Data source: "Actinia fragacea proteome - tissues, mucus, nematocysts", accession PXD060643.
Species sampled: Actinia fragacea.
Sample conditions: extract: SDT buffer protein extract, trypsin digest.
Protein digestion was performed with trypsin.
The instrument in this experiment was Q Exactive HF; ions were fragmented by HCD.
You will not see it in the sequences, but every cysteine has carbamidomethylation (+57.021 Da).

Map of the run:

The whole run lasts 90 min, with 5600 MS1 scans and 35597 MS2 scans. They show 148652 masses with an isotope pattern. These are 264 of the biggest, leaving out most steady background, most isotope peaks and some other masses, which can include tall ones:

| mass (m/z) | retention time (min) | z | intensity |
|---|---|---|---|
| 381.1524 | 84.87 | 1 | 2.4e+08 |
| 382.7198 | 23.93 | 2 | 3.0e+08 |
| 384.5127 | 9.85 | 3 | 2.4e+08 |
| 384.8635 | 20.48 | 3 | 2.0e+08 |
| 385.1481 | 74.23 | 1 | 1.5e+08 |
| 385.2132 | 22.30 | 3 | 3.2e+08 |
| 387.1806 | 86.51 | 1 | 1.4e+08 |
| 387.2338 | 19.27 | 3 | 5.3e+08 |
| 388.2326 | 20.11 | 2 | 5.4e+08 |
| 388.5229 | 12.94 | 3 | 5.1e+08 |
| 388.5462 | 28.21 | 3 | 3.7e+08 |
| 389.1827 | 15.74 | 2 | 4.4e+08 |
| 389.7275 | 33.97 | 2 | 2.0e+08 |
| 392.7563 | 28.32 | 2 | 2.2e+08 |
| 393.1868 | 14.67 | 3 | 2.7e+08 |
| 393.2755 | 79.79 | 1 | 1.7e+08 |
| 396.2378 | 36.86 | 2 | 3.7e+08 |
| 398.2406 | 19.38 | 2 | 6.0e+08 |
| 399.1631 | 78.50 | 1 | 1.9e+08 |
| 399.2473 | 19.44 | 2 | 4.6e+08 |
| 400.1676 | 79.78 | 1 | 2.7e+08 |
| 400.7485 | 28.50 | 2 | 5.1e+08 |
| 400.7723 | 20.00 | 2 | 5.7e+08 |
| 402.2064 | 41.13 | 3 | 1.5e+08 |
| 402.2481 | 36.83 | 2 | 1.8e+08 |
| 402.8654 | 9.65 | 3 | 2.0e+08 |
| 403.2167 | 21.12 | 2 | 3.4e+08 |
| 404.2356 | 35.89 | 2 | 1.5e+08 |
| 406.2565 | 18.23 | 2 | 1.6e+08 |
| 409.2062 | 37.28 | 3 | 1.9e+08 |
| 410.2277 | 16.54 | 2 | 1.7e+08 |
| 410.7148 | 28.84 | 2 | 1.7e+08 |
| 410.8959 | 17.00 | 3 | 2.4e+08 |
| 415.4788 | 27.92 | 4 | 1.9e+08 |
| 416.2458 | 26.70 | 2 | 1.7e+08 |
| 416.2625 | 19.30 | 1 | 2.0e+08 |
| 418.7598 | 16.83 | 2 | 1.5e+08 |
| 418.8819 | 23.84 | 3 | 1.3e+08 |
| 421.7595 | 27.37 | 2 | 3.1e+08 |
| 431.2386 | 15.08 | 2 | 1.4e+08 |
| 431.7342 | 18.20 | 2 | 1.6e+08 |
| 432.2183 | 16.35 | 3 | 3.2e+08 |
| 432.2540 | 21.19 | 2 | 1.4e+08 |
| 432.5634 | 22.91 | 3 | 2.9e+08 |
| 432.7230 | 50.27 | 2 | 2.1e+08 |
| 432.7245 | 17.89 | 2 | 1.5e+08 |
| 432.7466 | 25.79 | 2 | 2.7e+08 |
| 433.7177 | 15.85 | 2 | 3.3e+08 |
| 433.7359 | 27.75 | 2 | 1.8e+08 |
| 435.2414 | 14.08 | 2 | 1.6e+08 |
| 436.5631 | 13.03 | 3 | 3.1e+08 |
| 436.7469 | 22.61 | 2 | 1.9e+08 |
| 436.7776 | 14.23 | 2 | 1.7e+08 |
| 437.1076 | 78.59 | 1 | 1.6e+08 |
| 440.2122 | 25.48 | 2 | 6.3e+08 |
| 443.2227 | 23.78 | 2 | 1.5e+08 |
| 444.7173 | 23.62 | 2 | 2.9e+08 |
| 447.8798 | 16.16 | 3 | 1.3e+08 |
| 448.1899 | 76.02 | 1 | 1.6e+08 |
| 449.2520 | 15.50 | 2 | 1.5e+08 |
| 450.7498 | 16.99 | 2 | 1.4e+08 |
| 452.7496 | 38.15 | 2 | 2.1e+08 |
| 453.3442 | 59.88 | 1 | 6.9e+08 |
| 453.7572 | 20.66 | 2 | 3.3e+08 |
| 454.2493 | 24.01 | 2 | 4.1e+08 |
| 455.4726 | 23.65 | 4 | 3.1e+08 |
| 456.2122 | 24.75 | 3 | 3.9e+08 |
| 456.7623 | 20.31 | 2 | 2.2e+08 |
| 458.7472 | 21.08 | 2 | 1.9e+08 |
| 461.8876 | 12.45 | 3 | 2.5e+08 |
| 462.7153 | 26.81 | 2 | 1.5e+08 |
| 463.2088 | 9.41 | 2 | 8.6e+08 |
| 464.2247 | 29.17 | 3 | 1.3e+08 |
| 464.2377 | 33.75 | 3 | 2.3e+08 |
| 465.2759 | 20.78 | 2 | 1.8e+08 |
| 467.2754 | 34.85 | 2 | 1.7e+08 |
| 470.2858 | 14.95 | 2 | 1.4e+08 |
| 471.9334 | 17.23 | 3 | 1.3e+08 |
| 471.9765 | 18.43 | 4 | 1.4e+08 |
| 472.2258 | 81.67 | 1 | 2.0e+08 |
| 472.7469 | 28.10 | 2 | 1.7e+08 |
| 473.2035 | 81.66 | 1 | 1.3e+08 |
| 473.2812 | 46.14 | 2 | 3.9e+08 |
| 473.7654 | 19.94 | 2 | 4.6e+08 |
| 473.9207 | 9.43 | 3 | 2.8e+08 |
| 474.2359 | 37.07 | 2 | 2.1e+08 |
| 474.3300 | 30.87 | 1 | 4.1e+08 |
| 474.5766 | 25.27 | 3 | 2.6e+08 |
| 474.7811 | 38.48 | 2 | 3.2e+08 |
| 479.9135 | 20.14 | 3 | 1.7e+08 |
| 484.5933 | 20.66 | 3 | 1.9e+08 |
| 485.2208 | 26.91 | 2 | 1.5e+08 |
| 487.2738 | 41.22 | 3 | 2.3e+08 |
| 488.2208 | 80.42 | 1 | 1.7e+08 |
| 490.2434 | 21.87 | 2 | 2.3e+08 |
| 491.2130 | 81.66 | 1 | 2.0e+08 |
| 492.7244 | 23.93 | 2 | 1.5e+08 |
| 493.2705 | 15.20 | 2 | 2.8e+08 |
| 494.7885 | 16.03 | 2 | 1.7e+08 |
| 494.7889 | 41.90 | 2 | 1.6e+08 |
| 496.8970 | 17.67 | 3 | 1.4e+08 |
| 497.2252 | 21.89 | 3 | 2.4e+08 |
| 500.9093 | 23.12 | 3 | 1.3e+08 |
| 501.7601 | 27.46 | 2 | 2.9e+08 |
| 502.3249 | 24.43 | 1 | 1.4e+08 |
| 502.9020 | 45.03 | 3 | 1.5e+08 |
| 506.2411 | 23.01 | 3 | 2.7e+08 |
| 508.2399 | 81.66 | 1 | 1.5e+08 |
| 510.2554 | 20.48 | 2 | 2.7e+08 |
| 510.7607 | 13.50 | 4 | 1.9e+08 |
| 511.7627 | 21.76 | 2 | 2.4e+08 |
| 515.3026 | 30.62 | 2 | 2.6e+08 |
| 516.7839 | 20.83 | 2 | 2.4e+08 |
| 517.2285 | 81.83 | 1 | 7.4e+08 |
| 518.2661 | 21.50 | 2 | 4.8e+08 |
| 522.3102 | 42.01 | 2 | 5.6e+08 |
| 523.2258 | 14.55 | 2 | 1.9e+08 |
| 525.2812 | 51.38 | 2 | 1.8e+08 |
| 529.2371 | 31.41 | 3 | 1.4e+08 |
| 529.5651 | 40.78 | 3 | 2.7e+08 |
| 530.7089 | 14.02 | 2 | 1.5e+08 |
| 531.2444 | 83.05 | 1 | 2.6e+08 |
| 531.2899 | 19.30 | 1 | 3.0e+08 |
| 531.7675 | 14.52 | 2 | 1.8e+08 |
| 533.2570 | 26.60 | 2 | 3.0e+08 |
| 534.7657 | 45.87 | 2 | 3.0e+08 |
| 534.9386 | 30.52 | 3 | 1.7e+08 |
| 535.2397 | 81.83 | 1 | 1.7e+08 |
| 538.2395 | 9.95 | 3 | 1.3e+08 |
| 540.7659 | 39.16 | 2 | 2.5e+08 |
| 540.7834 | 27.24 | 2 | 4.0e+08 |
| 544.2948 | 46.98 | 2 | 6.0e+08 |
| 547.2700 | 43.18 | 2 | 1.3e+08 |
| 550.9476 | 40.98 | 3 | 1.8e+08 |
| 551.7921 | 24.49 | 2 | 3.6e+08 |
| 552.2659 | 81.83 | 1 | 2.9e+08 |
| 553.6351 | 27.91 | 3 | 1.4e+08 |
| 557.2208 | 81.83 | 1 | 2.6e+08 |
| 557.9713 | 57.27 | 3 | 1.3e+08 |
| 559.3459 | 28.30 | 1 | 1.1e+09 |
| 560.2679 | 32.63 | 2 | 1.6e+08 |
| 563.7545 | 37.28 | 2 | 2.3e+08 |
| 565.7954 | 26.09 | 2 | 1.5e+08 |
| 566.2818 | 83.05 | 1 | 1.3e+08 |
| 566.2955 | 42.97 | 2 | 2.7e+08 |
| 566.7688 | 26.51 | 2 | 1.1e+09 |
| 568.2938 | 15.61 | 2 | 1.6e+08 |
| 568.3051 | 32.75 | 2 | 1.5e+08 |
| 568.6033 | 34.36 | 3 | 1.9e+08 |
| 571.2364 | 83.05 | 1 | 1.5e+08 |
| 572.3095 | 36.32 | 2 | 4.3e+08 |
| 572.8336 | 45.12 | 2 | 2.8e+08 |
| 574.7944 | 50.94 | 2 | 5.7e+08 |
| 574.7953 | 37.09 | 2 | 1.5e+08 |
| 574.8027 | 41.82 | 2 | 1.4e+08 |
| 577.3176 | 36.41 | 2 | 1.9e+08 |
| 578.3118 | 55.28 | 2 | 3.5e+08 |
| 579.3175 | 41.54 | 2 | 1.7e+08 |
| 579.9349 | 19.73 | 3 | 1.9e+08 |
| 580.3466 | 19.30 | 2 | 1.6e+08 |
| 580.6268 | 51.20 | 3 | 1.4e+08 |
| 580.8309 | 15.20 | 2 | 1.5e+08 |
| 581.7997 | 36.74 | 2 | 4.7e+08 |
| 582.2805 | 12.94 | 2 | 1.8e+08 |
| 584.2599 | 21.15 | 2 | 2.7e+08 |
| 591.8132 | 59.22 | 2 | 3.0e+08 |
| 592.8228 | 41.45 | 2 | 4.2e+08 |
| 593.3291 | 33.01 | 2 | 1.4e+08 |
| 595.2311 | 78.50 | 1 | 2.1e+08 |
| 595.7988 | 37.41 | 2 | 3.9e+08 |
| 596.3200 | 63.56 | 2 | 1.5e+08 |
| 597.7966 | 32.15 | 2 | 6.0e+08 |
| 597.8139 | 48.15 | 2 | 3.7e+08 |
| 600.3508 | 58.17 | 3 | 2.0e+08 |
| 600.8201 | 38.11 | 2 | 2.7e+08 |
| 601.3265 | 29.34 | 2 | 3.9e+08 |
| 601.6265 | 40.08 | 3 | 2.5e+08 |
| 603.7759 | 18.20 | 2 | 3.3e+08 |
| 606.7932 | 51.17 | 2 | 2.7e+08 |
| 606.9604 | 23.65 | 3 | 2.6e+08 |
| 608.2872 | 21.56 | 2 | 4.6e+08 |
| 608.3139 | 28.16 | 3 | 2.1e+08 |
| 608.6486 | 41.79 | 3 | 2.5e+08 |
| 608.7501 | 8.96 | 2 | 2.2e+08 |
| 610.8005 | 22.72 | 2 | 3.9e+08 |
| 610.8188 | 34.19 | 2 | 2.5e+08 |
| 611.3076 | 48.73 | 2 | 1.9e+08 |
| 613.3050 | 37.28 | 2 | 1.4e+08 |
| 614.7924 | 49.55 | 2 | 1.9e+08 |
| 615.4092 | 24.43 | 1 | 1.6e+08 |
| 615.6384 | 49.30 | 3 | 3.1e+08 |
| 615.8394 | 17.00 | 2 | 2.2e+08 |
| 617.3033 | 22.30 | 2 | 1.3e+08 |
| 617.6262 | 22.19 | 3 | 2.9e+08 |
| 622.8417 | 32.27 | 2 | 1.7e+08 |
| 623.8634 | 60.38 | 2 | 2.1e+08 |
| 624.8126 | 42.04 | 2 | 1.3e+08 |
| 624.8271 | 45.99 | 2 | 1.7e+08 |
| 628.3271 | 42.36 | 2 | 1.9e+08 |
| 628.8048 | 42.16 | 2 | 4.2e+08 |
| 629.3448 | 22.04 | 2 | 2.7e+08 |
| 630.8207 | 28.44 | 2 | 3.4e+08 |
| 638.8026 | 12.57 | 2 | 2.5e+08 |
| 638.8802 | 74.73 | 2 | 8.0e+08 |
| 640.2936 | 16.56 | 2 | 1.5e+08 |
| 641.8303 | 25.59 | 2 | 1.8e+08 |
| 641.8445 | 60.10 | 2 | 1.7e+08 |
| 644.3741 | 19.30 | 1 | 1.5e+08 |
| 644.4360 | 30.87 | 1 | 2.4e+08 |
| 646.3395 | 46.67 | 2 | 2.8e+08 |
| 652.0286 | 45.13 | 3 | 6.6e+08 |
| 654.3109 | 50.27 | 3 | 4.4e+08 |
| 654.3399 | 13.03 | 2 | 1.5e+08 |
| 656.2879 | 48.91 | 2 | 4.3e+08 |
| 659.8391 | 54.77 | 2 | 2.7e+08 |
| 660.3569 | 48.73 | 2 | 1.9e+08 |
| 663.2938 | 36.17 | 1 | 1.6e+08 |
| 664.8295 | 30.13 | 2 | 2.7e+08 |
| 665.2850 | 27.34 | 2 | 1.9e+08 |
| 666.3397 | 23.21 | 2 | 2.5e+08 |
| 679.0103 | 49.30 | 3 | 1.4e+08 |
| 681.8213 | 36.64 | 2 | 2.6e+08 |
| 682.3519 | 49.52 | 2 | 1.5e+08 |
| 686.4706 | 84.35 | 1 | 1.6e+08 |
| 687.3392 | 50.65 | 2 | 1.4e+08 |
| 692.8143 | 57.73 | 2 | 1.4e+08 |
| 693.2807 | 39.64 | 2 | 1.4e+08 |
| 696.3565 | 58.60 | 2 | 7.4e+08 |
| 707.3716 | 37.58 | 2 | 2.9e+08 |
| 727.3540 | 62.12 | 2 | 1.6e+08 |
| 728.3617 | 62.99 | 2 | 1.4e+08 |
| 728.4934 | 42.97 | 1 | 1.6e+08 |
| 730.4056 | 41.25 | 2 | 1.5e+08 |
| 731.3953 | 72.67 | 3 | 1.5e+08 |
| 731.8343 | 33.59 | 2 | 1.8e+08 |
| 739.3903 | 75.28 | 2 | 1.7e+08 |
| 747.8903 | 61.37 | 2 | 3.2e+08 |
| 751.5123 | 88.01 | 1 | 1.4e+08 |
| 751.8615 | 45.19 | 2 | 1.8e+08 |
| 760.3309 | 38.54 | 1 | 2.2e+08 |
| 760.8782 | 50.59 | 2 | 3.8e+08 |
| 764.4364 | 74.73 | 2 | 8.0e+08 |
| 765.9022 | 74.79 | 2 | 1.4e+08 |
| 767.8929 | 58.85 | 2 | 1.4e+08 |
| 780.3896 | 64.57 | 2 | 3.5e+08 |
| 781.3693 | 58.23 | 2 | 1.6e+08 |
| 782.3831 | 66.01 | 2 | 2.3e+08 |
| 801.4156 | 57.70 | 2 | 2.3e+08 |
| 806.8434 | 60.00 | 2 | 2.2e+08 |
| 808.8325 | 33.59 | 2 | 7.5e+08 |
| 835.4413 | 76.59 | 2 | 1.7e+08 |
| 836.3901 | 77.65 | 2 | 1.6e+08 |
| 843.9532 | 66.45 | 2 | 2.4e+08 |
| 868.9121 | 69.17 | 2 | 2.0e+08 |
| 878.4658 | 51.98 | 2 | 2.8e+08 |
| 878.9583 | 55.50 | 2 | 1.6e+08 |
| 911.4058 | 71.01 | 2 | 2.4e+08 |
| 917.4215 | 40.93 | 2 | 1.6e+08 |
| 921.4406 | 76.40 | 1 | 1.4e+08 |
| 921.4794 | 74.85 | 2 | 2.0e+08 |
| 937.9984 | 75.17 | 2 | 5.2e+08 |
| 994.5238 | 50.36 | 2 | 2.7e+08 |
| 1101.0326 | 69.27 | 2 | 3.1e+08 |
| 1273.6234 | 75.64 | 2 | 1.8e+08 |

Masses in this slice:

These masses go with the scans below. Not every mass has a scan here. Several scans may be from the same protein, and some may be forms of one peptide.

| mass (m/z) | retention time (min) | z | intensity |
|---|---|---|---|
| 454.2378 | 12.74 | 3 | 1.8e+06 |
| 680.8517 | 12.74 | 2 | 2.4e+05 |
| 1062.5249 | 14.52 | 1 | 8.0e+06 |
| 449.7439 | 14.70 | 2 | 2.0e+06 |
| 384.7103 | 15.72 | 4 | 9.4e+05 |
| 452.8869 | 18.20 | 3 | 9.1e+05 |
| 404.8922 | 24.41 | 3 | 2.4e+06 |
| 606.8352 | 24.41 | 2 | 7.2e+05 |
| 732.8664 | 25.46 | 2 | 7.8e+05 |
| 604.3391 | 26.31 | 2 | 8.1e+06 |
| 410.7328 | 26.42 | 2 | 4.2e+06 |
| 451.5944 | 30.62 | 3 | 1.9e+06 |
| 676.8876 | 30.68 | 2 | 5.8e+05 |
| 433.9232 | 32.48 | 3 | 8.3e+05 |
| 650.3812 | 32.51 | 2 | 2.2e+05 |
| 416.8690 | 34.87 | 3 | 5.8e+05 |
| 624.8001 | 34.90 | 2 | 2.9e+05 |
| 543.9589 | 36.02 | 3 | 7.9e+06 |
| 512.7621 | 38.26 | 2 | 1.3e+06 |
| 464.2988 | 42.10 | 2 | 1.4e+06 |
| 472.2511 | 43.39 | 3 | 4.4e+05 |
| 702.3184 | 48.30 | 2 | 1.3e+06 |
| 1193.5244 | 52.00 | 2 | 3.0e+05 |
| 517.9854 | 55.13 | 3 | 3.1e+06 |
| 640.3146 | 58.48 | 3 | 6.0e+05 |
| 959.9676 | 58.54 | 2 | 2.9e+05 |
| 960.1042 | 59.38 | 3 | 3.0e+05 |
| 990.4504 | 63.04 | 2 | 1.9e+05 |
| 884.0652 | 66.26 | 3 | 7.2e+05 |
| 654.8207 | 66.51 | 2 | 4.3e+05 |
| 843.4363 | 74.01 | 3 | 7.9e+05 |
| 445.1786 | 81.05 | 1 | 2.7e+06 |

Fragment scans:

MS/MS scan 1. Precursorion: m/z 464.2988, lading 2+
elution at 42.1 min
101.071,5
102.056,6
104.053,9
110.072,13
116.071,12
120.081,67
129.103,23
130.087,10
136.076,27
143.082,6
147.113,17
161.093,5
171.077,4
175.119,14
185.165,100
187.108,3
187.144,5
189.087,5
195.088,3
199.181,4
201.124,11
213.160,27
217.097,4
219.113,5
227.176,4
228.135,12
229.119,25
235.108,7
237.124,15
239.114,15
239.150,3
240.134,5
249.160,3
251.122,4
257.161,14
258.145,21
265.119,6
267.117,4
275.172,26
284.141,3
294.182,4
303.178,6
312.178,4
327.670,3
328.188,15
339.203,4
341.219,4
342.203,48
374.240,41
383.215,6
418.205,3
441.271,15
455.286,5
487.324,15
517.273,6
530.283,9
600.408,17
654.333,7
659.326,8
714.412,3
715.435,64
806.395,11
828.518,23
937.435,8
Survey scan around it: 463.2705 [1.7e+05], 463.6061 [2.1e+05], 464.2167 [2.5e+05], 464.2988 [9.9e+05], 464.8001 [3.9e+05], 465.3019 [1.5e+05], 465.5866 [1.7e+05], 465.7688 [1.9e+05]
Fragment assignments:
* 101.07 = imm(Q)
* 129.10 = y1-H2O
* 130.09 = y1-NH3
* 147.11 = y1
* 185.17 = a2
* 199.18 = int(LI-CO)
* 201.12 = int(LD-CO)
* 213.16 = b2
* 227.18 = int(LI)
* 228.14 = int(VQ)
* 229.12 = int(LD)
* 257.16 = y2-H2O
* 258.15 = y2-NH3
* 275.17 = y2
* 328.19 = b3
* 341.22 = int(IVQ)
* 342.20 = int(LDL)
* 374.24 = y3
* 441.27 = b4
* 455.29 = int(LDLI)
* 487.32 = y4
* 600.41 = y5
* 715.44 = y6
* 828.52 = y7
Proposed peptide: VLDLIVQK
Confidence: almost certain, 99%
Competing matches: none
Another precursor seems to contribute: STTYMFEFAHR/3 at m/z 463.88, with y1 175.12, b2 189.09, y2 312.18, y3 383.22, y4 530.28, y5 659.33, y6 806.40, y7 937.44

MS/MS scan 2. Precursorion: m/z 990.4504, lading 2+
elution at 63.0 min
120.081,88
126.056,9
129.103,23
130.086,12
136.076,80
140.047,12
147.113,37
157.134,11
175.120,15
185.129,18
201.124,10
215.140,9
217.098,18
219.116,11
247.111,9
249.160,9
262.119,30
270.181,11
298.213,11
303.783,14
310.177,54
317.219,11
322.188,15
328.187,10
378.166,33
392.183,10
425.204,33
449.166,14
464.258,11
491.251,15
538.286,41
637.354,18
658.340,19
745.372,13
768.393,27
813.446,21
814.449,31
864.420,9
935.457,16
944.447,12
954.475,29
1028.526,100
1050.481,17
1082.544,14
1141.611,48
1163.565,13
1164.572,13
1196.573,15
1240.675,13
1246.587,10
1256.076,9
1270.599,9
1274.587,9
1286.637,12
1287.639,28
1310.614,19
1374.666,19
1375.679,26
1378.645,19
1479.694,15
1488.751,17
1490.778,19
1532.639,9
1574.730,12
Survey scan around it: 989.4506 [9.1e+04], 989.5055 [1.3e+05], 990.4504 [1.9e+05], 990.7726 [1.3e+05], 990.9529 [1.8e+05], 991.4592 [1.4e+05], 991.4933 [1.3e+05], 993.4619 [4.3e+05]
Fragment assignments:
* 120.08 = imm(F)
* 129.10 = y1-H2O
* 130.09 = y1-NH3
* 136.08 = imm(Y)
* 147.11 = y1
* 262.12 = b2
* 310.18 = y2
* 328.19 = int(VLD)
* 392.18 = int(LDY)
* 425.20 = y3
* 491.25 = int(VLDY)
* 538.29 = y4
* 637.35 = y5
* 768.39 = y6
* 954.48 = y7
* 1082.54 = y8
* 1196.57 = y9
* 1310.61 = y10
* 1574.73 = y12
Proposed peptide: FNSGTYNNQWMVLDYK
Confidence: almost certain, 99%
Competing matches: none

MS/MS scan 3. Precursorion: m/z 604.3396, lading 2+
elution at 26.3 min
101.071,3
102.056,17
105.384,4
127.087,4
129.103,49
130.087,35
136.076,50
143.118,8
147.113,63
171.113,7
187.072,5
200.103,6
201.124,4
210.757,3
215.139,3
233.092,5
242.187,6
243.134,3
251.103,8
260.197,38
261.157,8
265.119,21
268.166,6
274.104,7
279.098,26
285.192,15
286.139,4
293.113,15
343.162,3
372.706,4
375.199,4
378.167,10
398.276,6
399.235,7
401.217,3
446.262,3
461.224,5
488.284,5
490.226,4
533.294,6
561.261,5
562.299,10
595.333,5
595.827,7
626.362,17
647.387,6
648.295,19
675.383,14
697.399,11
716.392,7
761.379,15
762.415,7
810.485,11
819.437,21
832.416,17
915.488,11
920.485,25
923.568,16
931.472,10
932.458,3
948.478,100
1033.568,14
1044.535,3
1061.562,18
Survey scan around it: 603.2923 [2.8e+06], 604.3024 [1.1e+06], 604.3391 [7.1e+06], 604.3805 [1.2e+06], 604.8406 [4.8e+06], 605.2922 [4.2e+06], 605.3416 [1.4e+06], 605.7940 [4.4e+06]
Fragment assignments:
* 102.06 = imm(E)
* 129.10 = y1-H2O
* 130.09 = y1-NH3
* 136.08 = imm(Y)
* 147.11 = y1
* 187.07 = int(GE)
* 201.12 = int(IS)
* 215.14 = int(IE-CO)
* 242.19 = y2-H2O
* 243.13 = int(IE)
* 260.20 = y2
* 265.12 = int(EY-CO)
* 274.10 = int(SGE)
* 293.11 = int(EY)
* 372.71 = b6-H2O 2+
* 399.24 = b3
* 401.22 = b7-H2O 2+
* 446.26 = y4
* 533.29 = y5
* 562.30 = b4
* 595.33 = prec-H2O 2+
* 595.83 = prec-NH3 2+
* 647.39 = a5
* 675.38 = b5
* 762.42 = b6
* 819.44 = b7
* 920.49 = a8
* 948.48 = b8
* 1033.57 = a9
* 1044.54 = b9-NH3
* 1061.56 = b9
Proposed peptide: RIEYISGEIK
Confidence: almost certain, 99%
Competing matches: none

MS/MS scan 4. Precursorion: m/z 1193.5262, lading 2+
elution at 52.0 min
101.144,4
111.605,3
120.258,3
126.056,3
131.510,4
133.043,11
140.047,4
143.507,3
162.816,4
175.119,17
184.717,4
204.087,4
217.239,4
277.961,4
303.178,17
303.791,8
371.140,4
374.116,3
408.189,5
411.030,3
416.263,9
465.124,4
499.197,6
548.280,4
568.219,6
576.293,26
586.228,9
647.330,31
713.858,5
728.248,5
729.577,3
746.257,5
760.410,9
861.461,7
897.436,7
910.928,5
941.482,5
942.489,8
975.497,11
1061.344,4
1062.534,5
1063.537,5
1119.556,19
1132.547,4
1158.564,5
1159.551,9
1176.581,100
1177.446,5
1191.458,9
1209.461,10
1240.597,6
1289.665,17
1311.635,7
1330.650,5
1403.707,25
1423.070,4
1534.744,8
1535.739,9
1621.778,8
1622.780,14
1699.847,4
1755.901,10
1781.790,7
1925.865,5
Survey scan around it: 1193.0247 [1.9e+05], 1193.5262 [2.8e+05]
Fragment assignments:
* 133.04 = imm(C(cam))
* 175.12 = y1
* 303.18 = y2
* 416.26 = y3
* 465.12 = int(CGSC)
* 499.20 = b5-H2O
* 576.29 = y4
* 586.23 = b6-H2O
* 647.33 = y5
* 746.26 = b7-H2O
* 760.41 = y6
* 861.46 = y7
* 975.50 = y8
* 1062.53 = y9
* 1063.54 = y9 iso1
* 1119.56 = y10
* 1158.56 = y11-H2O
* 1159.55 = y11-NH3
* 1176.58 = y11
* 1191.46 = b11-H2O
* 1209.46 = b11
* 1289.67 = y12
* 1403.71 = y13
* 1621.78 = y15
* 1622.78 = y15 iso1
* 1925.87 = y18
Proposed peptide: EGICGSCAM(+15.99)NIGGSNTLACIQR as its M+1 isotope
Confidence: almost certain, 99%
Competing matches: none

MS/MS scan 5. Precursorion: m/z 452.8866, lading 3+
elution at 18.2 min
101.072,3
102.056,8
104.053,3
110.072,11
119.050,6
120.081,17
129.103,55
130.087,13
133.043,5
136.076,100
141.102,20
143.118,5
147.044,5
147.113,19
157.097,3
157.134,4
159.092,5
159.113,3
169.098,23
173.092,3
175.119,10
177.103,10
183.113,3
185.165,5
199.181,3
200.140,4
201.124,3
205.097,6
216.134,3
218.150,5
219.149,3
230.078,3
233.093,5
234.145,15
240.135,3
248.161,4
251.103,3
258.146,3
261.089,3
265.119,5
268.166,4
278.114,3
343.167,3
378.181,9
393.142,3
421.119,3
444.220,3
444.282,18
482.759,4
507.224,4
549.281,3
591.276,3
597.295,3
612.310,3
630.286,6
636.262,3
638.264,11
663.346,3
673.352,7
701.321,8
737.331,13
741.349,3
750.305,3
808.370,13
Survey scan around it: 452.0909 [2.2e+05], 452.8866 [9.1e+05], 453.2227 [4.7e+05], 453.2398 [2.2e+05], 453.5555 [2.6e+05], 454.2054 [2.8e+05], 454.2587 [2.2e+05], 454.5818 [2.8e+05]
Fragment assignments:
* 129.10 = y1-H2O
* 130.09 = y1-NH3
* 136.08 = imm(Y)
* 147.11 = y1
* 216.13 = y2-H2O
* 234.15 = y2
* 261.09 = b2-NH3
* 278.11 = b2
* 393.14 = b3
* 444.28 = y4
* 482.76 = y8 2+
* 597.30 = y10 2+
* 673.35 = y6
Proposed peptide: YNDYKNDPLSK
Confidence: almost certain, 99%
Competing matches: none

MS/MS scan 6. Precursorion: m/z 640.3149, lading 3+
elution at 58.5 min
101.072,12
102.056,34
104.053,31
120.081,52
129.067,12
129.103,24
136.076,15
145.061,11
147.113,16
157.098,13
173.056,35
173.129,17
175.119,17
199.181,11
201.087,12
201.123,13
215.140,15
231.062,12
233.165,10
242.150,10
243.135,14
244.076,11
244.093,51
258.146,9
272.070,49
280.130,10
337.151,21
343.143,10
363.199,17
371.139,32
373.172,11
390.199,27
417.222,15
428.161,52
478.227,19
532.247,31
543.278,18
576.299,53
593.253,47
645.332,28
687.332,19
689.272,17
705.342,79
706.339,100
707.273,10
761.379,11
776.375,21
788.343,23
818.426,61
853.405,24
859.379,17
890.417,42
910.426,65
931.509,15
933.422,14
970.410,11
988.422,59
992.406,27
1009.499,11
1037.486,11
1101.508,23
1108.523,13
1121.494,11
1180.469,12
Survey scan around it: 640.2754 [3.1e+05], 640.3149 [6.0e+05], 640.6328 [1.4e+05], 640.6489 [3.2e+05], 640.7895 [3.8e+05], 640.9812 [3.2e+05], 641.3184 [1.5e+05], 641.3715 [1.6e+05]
Fragment assignments:
* 101.07 = imm(Q)
* 102.06 = imm(E)
* 129.10 = y1-H2O
* 147.11 = y1
* 231.06 = b2
* 258.15 = y2-H2O
* 373.17 = y3-NH3
* 390.20 = y3
* 576.30 = y5
* 687.33 = y6-H2O
* 689.27 = b6
* 705.34 = y6
* 788.34 = b7
* 818.43 = y7
* 859.38 = b8
* 931.51 = y8
* 970.41 = b9-H2O
* 988.42 = b9
* 1101.51 = b10
Proposed peptide: DDSQKDVAEIIESVNEK
Confidence: almost certain, 99%
Competing matches: none

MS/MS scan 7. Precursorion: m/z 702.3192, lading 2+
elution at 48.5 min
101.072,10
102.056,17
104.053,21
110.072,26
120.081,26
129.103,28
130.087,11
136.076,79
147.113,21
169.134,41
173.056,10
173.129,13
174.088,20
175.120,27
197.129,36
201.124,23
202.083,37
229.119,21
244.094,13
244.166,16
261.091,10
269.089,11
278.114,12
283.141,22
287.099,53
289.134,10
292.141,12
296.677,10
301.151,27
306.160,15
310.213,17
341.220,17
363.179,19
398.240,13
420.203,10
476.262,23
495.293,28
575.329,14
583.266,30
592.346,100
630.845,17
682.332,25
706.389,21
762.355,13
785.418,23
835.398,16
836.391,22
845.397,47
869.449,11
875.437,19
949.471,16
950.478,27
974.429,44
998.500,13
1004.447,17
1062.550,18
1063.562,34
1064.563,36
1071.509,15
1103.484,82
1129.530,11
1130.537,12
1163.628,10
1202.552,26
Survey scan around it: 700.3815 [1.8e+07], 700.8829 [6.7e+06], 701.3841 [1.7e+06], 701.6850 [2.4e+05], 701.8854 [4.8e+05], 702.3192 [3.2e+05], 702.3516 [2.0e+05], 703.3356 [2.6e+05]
Fragment assignments:
* 102.06 = imm(E)
* 104.05 = imm(M)
* 136.08 = imm(Y)
* 174.09 = a2
* 175.12 = y1
* 202.08 = b2
* 283.14 = b3-H2O
* 289.13 = y2-NH3
* 301.15 = b3
* 306.16 = y2
* 420.20 = y3
* 583.27 = y4
* 682.33 = y5
* 845.40 = y6
* 1103.48 = y8
* 1202.55 = y9
Proposed peptide: NSVEEYVYNMR
Confidence: almost certain, 99%
Competing matches: none

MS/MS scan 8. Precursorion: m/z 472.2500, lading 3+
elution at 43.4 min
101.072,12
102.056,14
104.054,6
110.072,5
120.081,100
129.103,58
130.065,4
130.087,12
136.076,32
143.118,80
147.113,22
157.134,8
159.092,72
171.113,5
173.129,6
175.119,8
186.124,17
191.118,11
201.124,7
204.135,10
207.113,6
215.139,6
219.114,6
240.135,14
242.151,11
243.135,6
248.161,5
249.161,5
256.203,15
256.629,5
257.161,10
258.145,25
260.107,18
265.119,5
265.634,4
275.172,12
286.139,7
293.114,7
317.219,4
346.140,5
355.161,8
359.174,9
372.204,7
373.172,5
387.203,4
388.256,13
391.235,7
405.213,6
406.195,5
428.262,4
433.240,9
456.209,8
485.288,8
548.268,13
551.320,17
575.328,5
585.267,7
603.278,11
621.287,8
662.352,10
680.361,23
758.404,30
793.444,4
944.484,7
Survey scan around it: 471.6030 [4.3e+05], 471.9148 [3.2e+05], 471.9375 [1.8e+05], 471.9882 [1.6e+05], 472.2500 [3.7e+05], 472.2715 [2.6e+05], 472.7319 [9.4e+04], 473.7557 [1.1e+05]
Fragment assignments:
* 101.07 = imm(Q)
* 102.06 = a1
* 120.08 = imm(F)
* 129.10 = y1-H2O
* 130.09 = y1-NH3
* 136.08 = imm(Y)
* 147.11 = y1
* 240.14 = b2-H2O
* 257.16 = y2-H2O
* 258.15 = b2
* 275.17 = y2
* 355.16 = b3-H2O
* 359.17 = b6-NH3 2+
* 373.17 = b3
* 388.26 = y3
* 405.21 = int(YLQ)
* 406.20 = int(IEY)
* 456.21 = b4-H2O
* 551.32 = y4
* 603.28 = b5-H2O
* 621.29 = b5
* 662.35 = y5-H2O
* 680.36 = y5
* 793.44 = y6
Proposed peptide: EKDTFIEYLQK as its M+1 isotope
Confidence: almost certain, 99%
Competing matches: none

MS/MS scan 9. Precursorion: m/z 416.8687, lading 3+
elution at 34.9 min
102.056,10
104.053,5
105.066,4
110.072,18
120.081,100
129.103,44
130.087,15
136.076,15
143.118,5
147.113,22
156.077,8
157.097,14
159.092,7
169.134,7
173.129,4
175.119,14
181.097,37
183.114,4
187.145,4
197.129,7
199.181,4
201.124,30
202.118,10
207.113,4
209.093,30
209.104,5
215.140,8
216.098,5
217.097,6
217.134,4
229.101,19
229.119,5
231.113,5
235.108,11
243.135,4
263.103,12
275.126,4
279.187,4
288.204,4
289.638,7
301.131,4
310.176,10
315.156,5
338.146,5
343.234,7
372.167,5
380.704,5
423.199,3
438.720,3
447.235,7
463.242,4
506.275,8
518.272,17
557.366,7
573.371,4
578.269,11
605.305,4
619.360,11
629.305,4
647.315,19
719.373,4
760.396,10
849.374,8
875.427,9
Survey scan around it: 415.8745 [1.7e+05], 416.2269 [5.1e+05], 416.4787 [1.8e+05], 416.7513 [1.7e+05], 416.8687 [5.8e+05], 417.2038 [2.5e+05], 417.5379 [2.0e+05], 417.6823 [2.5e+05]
Fragment assignments:
* 102.06 = a1
* 110.07 = imm(H)
* 120.08 = imm(F)
* 129.10 = y1-H2O
* 130.09 = y1-NH3
* 136.08 = imm(Y)
* 147.11 = y1
* 201.12 = int(DL-CO)
* 209.09 = b2-H2O
* 209.10 = int(AH)
* 215.14 = int(LE-CO)
* 229.12 = int(DL)
* 235.11 = int(FD-CO)
* 243.14 = int(LE)
* 263.10 = int(FD)
* 301.13 = int(HY)
* 310.18 = y2
* 315.16 = y5-H2O 2+
* 338.15 = int(EAH)
* 372.17 = int(AHY)
* 380.70 = y6 2+
* 447.24 = y3
* 518.27 = y4
* 629.31 = y5-H2O
* 647.32 = y5
* 760.40 = y6
* 875.43 = y7
Proposed peptide: EPFDLEAHYK
Confidence: almost certain, 99%
Competing matches: none

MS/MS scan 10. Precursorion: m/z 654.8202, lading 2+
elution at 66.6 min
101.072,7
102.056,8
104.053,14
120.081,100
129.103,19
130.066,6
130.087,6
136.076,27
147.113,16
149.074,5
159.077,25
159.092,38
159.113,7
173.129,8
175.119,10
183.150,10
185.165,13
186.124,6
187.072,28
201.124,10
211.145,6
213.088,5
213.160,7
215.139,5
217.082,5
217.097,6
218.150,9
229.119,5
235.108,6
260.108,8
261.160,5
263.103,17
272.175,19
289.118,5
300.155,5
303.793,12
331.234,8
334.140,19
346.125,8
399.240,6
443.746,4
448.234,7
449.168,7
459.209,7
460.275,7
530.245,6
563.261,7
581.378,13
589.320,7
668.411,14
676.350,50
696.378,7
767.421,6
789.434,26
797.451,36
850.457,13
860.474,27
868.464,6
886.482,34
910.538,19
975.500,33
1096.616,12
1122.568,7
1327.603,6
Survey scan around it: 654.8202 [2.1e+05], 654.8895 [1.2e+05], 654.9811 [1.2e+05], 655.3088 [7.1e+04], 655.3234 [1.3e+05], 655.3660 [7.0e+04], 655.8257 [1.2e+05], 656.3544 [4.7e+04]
Fragment assignments:
* 102.06 = imm(E)
* 120.08 = imm(F)
* 129.10 = y1-H2O
* 130.09 = y1-NH3
* 147.11 = y1
* 159.08 = a2
* 187.07 = b2
* 201.12 = y2-NH3
* 217.08 = int(SE)
* 218.15 = y2
* 235.11 = int(FD-CO)
* 263.10 = int(FD)
* 300.16 = int(DAL)
* 331.23 = y3
* 334.14 = b3
* 346.13 = int(SEE)
* 449.17 = b4
* 459.21 = int(LSEE)
* 460.28 = y4
* 589.32 = y5
* 676.35 = y6
* 789.43 = y7
* 860.47 = y8
* 975.50 = y9
* 1122.57 = y10
Proposed peptide: DAFDALSEELAK
Confidence: almost certain, 99%
Competing matches: none

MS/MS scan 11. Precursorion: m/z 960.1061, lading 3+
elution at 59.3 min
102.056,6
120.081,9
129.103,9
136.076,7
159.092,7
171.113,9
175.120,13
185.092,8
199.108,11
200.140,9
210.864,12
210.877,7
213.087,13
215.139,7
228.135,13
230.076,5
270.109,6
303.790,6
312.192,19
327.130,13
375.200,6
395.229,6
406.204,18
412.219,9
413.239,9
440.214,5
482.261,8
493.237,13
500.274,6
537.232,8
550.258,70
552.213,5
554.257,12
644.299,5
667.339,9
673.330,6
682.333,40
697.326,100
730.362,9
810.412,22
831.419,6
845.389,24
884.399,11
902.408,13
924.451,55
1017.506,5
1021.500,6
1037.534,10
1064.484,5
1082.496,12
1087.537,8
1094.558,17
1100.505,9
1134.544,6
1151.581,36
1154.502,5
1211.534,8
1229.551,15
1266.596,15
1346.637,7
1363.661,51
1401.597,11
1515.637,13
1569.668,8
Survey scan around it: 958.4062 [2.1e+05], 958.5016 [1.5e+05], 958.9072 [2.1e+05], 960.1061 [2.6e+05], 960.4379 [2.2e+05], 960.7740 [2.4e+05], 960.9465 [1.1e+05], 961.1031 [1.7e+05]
Fragment assignments: no ion series assigned
Proposed peptide: no confident match

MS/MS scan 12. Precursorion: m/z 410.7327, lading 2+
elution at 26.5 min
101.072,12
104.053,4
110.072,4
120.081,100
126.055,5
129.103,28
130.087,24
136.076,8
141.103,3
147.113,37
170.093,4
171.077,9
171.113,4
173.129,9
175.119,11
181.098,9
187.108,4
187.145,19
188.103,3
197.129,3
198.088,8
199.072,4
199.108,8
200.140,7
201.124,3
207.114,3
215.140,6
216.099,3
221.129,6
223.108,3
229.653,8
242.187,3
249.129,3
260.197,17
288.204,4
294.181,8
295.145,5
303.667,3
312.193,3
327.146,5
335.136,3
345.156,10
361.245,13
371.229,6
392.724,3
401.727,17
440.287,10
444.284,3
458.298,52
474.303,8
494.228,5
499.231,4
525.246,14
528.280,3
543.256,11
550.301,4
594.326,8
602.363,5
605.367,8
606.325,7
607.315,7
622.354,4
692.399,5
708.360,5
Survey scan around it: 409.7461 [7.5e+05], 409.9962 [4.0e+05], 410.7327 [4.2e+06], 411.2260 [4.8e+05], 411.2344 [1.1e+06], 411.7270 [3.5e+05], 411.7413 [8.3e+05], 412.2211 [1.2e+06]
Fragment assignments:
* 104.05 = imm(M)
* 129.10 = y1-H2O
* 130.09 = y1-NH3
* 147.11 = y1
* 187.15 = a2
* 197.13 = b2-H2O
* 215.14 = b2
* 242.19 = y2-H2O
* 260.20 = y2
* 303.67 = y5 2+
* 401.73 = prec-H2O 2+
* 543.26 = b5-H2O
* 606.33 = y5
Proposed peptide: TLTMNLK
Confidence: less likely, 25%
Competing matches: none

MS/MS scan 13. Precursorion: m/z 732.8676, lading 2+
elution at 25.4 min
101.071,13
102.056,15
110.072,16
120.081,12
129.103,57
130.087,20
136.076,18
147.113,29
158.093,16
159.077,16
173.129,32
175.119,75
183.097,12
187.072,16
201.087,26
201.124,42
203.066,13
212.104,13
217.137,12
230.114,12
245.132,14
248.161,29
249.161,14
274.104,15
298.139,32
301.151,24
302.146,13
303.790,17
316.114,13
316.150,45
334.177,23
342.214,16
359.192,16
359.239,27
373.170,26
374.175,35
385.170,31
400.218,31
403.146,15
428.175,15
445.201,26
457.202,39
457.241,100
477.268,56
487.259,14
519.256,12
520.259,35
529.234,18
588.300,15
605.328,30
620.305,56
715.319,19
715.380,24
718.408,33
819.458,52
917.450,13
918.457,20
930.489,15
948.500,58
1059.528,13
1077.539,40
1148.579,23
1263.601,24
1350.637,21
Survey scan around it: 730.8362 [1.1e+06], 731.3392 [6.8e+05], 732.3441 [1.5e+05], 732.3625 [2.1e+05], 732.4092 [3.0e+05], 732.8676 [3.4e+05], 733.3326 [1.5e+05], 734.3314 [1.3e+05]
Fragment assignments:
* 101.07 = imm(Q)
* 102.06 = imm(E)
* 129.10 = y1-H2O
* 130.09 = y1-NH3
* 147.11 = y1
* 173.13 = a2
* 201.12 = b2
* 248.16 = y2
* 274.10 = int(SDA)
* 298.14 = b3-H2O
* 316.11 = int(DAE)
* 316.15 = b3
* 359.19 = y3-NH3
* 403.15 = int(SDAE)
* 477.27 = y4
* 588.30 = y5-NH3
* 605.33 = y5
* 718.41 = y6
* 819.46 = y7
* 930.49 = y8-H2O
* 948.50 = y8
* 1059.53 = y9-H2O
* 1077.54 = y9
* 1148.58 = y10
* 1263.60 = y11
* 1350.64 = y12
Proposed peptide: LSDAEETLQTQTK as its M+1 isotope
Confidence: almost certain, 99%
Competing matches: none

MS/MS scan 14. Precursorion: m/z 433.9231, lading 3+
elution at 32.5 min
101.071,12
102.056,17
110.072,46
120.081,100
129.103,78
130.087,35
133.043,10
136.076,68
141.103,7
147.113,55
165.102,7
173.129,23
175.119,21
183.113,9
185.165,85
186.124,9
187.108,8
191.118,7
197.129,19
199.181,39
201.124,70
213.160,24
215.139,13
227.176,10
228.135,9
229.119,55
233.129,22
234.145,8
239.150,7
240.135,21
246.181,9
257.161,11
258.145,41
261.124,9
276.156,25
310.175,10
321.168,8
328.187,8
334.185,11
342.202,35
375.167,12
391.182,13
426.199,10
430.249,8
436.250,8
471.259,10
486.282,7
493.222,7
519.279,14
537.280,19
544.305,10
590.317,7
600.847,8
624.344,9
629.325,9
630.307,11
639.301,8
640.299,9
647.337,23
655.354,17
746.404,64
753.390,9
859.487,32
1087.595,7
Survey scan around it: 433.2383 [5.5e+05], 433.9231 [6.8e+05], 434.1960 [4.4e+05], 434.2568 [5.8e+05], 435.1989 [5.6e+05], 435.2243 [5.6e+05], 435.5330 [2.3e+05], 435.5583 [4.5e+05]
Compared with scan 1, the neutral mass is about 372.16 Da heavier. Recurring here: scan 1's b2, b3 and y1. Moved by the same mass: that scan's y2 to 647.34 (y5 here), y3 to 746.40 (y6 here), y4 to 859.49 (y7 here), y6 to 1087.60 (y9 here).
Fragment assignments:
* 101.07 = imm(Q)
* 102.06 = imm(E)
* 129.10 = y1-H2O
* 130.09 = y1-NH3
* 147.11 = y1
* 185.17 = a2
* 213.16 = b2
* 258.15 = y2-H2O
* 276.16 = y2
* 310.18 = b3-H2O
* 328.19 = b3
* 342.20 = int(LDL)
* 391.18 = y3
* 430.25 = y7 2+
* 471.26 = int(VQKD)
* 519.28 = y4
* 544.31 = y9 2+
* 600.85 = y10 2+
* 629.33 = y5-H2O
* 630.31 = y5-NH3
* 647.34 = y5
* 746.40 = y6
* 859.49 = y7
* 1087.60 = y9
Proposed peptide: VLDLIVQKDEK
Confidence: almost certain, 99%
Competing matches: none

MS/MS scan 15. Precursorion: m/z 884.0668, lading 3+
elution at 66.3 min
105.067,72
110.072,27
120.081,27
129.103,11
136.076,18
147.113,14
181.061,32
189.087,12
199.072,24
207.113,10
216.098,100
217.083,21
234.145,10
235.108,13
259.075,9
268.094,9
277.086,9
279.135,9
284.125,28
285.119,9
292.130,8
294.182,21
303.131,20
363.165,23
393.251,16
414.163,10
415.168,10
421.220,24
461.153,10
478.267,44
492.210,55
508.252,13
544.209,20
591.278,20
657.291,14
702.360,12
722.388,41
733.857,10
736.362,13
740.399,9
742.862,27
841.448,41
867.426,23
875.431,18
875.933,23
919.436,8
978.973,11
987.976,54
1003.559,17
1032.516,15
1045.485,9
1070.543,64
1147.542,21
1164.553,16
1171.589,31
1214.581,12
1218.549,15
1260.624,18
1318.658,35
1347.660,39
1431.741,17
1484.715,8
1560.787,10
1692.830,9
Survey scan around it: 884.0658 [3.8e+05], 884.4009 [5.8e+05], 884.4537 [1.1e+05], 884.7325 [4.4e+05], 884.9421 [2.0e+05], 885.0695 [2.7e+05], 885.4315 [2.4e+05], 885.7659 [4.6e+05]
Fragment assignments:
* 110.07 = imm(H)
* 120.08 = imm(F)
* 129.10 = y1-H2O
* 147.11 = y1
* 189.09 = int(SE-CO)
* 199.07 = b2-NH3
* 207.11 = int(FS-CO)
* 216.10 = b2
* 217.08 = int(SE)
* 234.15 = y2
* 235.11 = int(FS)
* 284.13 = int(PGE)
* 285.12 = b3-H2O
* 303.13 = b3
* 414.16 = b4-H2O
* 415.17 = int(PGEM)
* 421.22 = y7-H2O 2+
* 461.15 = int(SEED)
* 478.27 = y4
* 544.21 = int(PGEME)
* 657.29 = int(PGEMEL)
* 722.39 = y6
* 978.97 = y17-H2O 2+
* 987.98 = y17 2+
* 1045.49 = y18 2+
* 1070.54 = y9
* 1171.59 = y10
* 1318.66 = y11
* 1431.74 = y12
* 1560.79 = y13
Proposed peptide: SQSEEDPGEMELFTPNHPFPFSK
Confidence: almost certain, 99%
Competing matches: none

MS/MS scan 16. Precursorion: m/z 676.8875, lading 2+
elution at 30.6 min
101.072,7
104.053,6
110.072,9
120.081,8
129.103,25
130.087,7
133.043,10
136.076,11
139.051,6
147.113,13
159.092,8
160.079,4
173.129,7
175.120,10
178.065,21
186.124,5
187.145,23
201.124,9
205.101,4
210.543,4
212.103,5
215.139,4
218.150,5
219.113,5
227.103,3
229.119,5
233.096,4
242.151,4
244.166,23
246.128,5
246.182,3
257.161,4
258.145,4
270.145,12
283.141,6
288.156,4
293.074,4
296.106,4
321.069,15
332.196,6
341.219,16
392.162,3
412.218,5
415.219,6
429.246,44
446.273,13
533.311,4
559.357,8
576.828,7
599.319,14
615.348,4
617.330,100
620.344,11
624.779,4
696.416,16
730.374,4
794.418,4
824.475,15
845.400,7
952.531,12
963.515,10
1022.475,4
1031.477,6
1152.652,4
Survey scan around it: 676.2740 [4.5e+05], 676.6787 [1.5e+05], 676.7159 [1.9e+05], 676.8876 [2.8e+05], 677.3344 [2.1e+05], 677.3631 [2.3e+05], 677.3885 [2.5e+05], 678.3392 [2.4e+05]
Fragment assignments:
* 101.07 = imm(Q)
* 110.07 = imm(H)
* 173.13 = a2
* 175.12 = y1
* 201.12 = b2
* 270.15 = b3-H2O
* 288.16 = b3
* 429.25 = y4-NH3
* 446.27 = y4
* 533.31 = y9 2+
* 559.36 = y5
* 576.83 = y10 2+
* 620.34 = y11 2+
* 696.42 = y6
* 794.42 = b7
* 824.48 = y7
* 952.53 = y8
* 1152.65 = y10
Proposed peptide: ISSLQQHISALR
Confidence: almost certain, 99%
Competing matches: none

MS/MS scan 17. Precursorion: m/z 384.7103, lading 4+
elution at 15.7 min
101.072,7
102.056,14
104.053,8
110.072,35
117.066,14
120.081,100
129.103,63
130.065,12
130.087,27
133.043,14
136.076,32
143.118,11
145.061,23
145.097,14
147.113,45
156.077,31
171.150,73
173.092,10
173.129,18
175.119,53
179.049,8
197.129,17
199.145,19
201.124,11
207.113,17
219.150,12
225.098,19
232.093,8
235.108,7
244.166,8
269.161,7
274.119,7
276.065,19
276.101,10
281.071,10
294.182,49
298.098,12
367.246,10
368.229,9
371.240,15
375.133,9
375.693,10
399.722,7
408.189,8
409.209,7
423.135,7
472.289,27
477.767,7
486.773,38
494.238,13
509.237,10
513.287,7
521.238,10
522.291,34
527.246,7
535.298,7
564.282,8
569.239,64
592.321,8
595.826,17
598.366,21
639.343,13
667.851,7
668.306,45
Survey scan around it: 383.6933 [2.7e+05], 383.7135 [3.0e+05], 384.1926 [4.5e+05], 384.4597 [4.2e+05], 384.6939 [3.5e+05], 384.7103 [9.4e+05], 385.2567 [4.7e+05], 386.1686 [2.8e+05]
Fragment assignments:
* 110.07 = imm(H)
* 120.08 = imm(F)
* 129.10 = y1-H2O
* 130.09 = y1-NH3
* 147.11 = y1
* 173.13 = a2
* 201.12 = b2
* 232.09 = int(SGS)
* 477.77 = y9-H2O 2+
* 486.77 = y9 2+
* 513.29 = y10-H2O 2+
* 522.29 = y10 2+
* 535.30 = y5
* 592.32 = int(PRPSPG)
* 595.83 = y11 2+
* 639.34 = y12 2+
* 667.85 = y13 2+
Proposed peptide: LSGSFAPRPSPGPHK as its M+1 isotope
Confidence: almost certain, 99%
Competing matches: none

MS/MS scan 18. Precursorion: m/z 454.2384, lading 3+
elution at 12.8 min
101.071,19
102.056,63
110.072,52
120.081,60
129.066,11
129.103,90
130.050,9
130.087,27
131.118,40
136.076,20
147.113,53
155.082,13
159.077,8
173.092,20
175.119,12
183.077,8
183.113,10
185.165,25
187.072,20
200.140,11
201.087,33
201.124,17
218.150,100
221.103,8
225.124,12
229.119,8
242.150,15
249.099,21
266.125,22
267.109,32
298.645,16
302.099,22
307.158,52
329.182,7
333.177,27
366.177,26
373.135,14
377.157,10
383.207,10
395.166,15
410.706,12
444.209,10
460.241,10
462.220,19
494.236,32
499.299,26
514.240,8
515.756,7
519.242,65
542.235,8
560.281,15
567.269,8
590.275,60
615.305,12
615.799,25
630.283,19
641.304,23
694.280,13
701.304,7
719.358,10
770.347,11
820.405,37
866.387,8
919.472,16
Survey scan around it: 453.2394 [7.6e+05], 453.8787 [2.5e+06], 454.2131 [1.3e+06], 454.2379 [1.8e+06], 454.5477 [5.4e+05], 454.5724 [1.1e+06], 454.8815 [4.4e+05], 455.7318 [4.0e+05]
Fragment assignments:
* 101.07 = imm(Q)
* 102.06 = imm(E)
* 129.10 = y1-H2O
* 130.09 = y1-NH3
* 147.11 = y1
* 200.14 = y2-H2O
* 201.12 = y2-NH3
* 218.15 = y2
* 225.12 = b2-NH3
* 242.15 = b2
* 329.18 = y3-H2O
* 410.71 = y7 2+
* 444.21 = y4-H2O
* 460.24 = y8 2+
* 462.22 = y4
* 515.76 = y9-H2O 2+
* 560.28 = y10 2+
* 615.31 = y11-H2O 2+
* 615.80 = y11-NH3 2+
* 719.36 = y6
* 820.41 = y7
* 919.47 = y8
Proposed peptide: LQAEVTEKDEAK
Confidence: almost certain, 99%
Competing matches: none

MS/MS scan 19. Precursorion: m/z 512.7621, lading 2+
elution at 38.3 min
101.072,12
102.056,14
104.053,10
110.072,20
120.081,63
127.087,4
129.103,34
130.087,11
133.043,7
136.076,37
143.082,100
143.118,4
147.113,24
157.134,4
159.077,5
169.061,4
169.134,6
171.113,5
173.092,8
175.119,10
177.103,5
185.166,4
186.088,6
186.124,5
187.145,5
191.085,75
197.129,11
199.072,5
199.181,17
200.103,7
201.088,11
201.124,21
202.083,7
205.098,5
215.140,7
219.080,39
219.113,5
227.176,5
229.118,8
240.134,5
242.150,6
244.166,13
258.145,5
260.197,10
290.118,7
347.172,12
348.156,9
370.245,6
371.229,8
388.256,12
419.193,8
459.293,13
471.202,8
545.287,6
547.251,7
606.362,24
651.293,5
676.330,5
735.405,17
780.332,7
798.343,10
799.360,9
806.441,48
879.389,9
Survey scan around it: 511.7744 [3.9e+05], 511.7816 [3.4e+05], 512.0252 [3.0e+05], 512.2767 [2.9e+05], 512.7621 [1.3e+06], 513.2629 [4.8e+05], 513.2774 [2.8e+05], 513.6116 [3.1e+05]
Fragment assignments:
* 101.07 = imm(Q)
* 102.06 = imm(E)
* 104.05 = imm(M)
* 120.08 = imm(F)
* 129.10 = y1-H2O
* 130.09 = y1-NH3
* 147.11 = y1
* 173.09 = int(AE-CO)
* 191.09 = a2
* 200.10 = int(AQ)
* 201.09 = int(AE)
* 219.08 = b2
* 219.11 = int(FA)
* 242.15 = int(QL)
* 260.20 = y2
* 290.12 = b3
* 347.17 = int(FAQ)
* 348.16 = int(AEF)
* 370.25 = y3-H2O
* 371.23 = y3-NH3
* 388.26 = y3
* 419.19 = int(AEFA)
* 459.29 = y4
* 606.36 = y5
* 735.41 = y6
* 806.44 = y7
Proposed peptide: SMAEFAQLK
Confidence: almost certain, 99%
Competing matches: none

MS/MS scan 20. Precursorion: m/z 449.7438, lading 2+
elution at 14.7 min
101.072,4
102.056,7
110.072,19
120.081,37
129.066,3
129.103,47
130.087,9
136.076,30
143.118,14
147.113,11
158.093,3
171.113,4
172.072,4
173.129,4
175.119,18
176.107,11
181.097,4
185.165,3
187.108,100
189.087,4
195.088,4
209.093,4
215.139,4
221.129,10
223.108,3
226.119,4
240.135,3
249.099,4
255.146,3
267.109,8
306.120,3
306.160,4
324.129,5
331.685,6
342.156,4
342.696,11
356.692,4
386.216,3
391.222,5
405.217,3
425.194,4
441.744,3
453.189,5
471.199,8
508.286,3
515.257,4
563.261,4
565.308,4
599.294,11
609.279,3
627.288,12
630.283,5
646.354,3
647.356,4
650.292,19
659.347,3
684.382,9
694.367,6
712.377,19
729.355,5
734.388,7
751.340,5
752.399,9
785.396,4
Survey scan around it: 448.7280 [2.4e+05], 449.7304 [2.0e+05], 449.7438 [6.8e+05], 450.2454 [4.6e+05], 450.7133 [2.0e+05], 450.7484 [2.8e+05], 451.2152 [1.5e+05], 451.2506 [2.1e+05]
Fragment assignments:
* 102.06 = imm(E)
* 110.07 = imm(H)
* 120.08 = imm(F)
* 187.11 = y2
* 306.12 = int(EHG-H2O)
* 324.13 = int(EHG)
* 342.16 = int(HGF)
* 356.69 = b6 2+
* 405.22 = b7 2+
* 471.20 = int(EHGF)
* 508.29 = b4
* 565.31 = b5
* 684.38 = a6
* 694.37 = b6-H2O
* 712.38 = b6
* 785.40 = y7
Proposed peptide: LKEHGFPA
Confidence: highly likely, 95%
Competing matches: none

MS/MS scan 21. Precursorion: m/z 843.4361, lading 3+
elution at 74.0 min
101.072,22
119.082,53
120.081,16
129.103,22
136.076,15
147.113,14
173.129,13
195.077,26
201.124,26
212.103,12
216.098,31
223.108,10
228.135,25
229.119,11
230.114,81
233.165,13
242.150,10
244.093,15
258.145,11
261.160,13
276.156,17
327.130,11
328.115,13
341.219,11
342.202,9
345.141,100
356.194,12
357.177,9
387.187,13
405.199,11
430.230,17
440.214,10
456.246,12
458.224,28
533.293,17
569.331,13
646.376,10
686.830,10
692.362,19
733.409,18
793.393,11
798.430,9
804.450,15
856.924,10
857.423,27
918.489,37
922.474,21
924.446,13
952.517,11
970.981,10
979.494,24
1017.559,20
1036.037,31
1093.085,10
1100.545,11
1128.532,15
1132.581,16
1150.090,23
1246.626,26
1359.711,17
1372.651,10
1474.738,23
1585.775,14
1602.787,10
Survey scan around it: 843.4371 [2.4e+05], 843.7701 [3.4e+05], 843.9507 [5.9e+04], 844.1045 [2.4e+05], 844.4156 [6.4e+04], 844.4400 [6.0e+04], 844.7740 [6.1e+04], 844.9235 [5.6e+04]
Fragment assignments:
* 101.07 = imm(Q)
* 129.10 = y1-H2O
* 147.11 = y1
* 173.13 = int(SL-CO)
* 201.12 = int(SL)
* 212.10 = b2-H2O
* 216.10 = int(QD-CO)
* 228.14 = int(LN)
* 229.12 = int(DI)
* 230.11 = b2
* 242.15 = int(LQ)
* 244.09 = int(QD)
* 258.15 = y2-H2O
* 276.16 = y2
* 327.13 = b3-H2O
* 328.12 = b3-NH3
* 341.22 = int(ILN)
* 342.20 = int(DIL)
* 345.14 = b3
* 356.19 = int(NLQ)
* 357.18 = int(QDI)
* 387.19 = y3-H2O
* 405.20 = y3
* 430.23 = a4
* 440.21 = b4-H2O
* 456.25 = int(DILN)
* 458.22 = b4
* 533.29 = y4
* 646.38 = y5
* 733.41 = y6
* 793.39 = y14-NH3 2+
* 798.43 = b7
* 804.45 = y7
* 856.92 = y15-H2O 2+
* 857.42 = y15-NH3 2+
* 918.49 = y8
* 922.47 = y16 2+
* 970.98 = y17-NH3 2+
* 979.49 = y17 2+
* 1017.56 = y9
* 1036.04 = y18 2+
* 1132.58 = y10
* 1150.09 = y20 2+
* 1246.63 = y11
* 1359.71 = y12
* 1474.74 = y13
* 1585.78 = y14-NH3
* 1602.79 = y14
Proposed peptide: TQDILNLQQDLNDVNASLKEEK
Confidence: almost certain, 99%
Competing matches: none

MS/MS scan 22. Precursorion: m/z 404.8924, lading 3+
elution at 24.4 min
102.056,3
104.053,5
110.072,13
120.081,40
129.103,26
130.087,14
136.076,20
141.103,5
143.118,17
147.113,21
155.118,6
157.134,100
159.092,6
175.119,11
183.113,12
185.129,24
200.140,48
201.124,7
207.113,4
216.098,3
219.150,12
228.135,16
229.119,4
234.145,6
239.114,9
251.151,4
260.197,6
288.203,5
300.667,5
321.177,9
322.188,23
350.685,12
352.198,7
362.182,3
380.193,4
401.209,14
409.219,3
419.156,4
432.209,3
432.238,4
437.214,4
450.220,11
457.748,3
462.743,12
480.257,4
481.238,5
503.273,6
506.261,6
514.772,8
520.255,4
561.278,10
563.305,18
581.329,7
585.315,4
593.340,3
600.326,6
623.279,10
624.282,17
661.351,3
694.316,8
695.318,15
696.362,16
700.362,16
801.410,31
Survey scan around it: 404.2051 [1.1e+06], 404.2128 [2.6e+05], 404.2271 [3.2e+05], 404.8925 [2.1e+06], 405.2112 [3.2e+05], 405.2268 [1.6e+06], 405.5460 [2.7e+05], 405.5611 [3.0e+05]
Fragment assignments:
* 102.06 = imm(E)
* 110.07 = imm(H)
* 129.10 = y1-H2O
* 130.09 = y1-NH3
* 147.11 = y1
* 157.13 = a2
* 185.13 = b2
* 200.14 = int(LN-CO)
* 228.14 = int(LN)
* 234.15 = y2
* 239.11 = int(TH)
* 251.15 = int(HL)
* 321.18 = y3
* 350.69 = y6 2+
* 352.20 = int(ITH)
* 362.18 = int(HLE-H2O)
* 380.19 = int(HLE)
* 401.21 = y7 2+
* 432.21 = y4-H2O
* 450.22 = y4
* 457.75 = y8 2+
* 481.24 = int(THLE)
* 506.26 = y9-NH3 2+
* 514.77 = y9 2+
* 563.31 = y5
* 700.36 = y6
* 801.41 = y7
Proposed peptide: ALNITHLESSK
Confidence: almost certain, 99%
Competing matches: none

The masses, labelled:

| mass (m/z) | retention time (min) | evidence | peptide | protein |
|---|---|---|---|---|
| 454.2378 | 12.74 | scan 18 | LQAEVTEKDEAK | Early endosome antigen 1-like (A0A6P8IUA8) |
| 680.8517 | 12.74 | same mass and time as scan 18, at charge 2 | LQAEVTEKDEAK | Early endosome antigen 1-like (A0A6P8IUA8) |
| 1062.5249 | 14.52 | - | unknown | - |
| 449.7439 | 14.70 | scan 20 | LKEHGFPA | Electron transfer flavoprotein subunit beta (A0A6P8HRF6) |
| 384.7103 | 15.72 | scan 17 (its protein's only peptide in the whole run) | LSGSFAPRPSPGPHK as its M+1 isotope | 40S ribosomal protein S4 (A0A6P8HDA6) (rests on one peptide) |
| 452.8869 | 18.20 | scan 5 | YNDYKNDPLSK | Nck-associated protein 1 homolog isoform X2 (A0A6P8I037) |
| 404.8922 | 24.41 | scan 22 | ALNITHLESSK | Early endosome antigen 1-like (A0A6P8IUA8) |
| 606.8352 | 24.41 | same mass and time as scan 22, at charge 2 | ALNITHLESSK | Early endosome antigen 1-like (A0A6P8IUA8) |
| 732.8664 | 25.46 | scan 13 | LSDAEETLQTQTK as its M+1 isotope | Early endosome antigen 1-like (A0A6P8IUA8) |
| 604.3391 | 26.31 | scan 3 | RIEYISGEIK | Prefoldin subunit 6-like (A0A6P8J478) |
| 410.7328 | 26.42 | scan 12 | TLTMNLK (only a guess) | - |
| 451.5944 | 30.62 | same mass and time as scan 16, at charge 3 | ISSLQQHISALR | Early endosome antigen 1-like (A0A6P8IUA8) |
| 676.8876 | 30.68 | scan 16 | ISSLQQHISALR | Early endosome antigen 1-like (A0A6P8IUA8) |
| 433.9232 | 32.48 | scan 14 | VLDLIVQKDEK | Heat shock 70 kDa protein 4-like isoform X1 (A0A6P8I4K5) |
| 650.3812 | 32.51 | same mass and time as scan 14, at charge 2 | VLDLIVQKDEK | Heat shock 70 kDa protein 4-like isoform X1 (A0A6P8I4K5) |
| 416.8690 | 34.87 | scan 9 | EPFDLEAHYK | Heat shock 70 kDa protein 4-like isoform X1 (A0A6P8I4K5) |
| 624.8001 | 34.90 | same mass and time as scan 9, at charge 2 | EPFDLEAHYK | Heat shock 70 kDa protein 4-like isoform X1 (A0A6P8I4K5) |
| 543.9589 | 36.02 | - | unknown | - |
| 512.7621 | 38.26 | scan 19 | SMAEFAQLK | Early endosome antigen 1-like (A0A6P8IUA8) |
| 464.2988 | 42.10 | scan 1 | VLDLIVQK | Heat shock 70 kDa protein 4-like isoform X1 (A0A6P8I4K5) |
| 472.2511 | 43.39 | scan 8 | EKDTFIEYLQK as its M+1 isotope | Early endosome antigen 1-like (A0A6P8IUA8) |
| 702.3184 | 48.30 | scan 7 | NSVEEYVYNMR | Heat shock 70 kDa protein 4-like isoform X1 (A0A6P8I4K5) |
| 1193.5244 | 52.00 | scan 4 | EGICGSCAM(+15.99)NIGGSNTLACIQR as its M+1 isotope | Succinate dehydrogenase [ubiquinone] iron-sulfur subunit, mitochondrial (A0A6P8IP57) |
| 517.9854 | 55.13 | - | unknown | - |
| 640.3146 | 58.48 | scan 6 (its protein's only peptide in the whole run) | DDSQKDVAEIIESVNEK | Metalloendopeptidase (A0A6P8H7W8) (rests on one peptide) |
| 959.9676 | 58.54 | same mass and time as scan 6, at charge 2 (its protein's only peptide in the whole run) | DDSQKDVAEIIESVNEK | Metalloendopeptidase (A0A6P8H7W8) (rests on one peptide) |
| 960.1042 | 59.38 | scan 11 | unknown | - |
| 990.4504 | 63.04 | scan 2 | FNSGTYNNQWMVLDYK | Nck-associated protein 1 homolog isoform X2 (A0A6P8I037) |
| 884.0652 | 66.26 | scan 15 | SQSEEDPGEMELFTPNHPFPFSK | Heat shock 70 kDa protein 4-like isoform X1 (A0A6P8I4K5) |
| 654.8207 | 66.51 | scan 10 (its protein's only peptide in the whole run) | DAFDALSEELAK | Uncharacterized protein LOC116305230 (A0A6P8IUI6) (rests on one peptide) |
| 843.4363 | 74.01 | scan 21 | TQDILNLQQDLNDVNASLKEEK | Early endosome antigen 1-like (A0A6P8IUA8) |
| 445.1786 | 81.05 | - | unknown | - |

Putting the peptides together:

- Scans 1, 7, 9, 14 and 15: 5 peptides of Heat shock 70 kDa protein 4-like isoform X1 (LOC116299018, A0A6P8I4K5, Actinia tenebrosa). These scans cover residues 406-428, 436-445, 621-631 and 714-724 of its 843 residues.
- Scans 2 and 5: 2 peptides of Nck-associated protein 1 homolog isoform X2 (LOC116294716, A0A6P8I037, Actinia tenebrosa). These scans cover residues 1218-1233 and 1329-1339 of its 1436 residues.
- Scans 8, 13, 16, 18, 19, 21 and 22: 7 peptides of Early endosome antigen 1-like (LOC116305142, A0A6P8IUA8, Actinia tenebrosa). These scans cover residues 160-181, 233-241, 330-341, 427-437, 446-457, 533-545 and 692-702 of its 963 residues.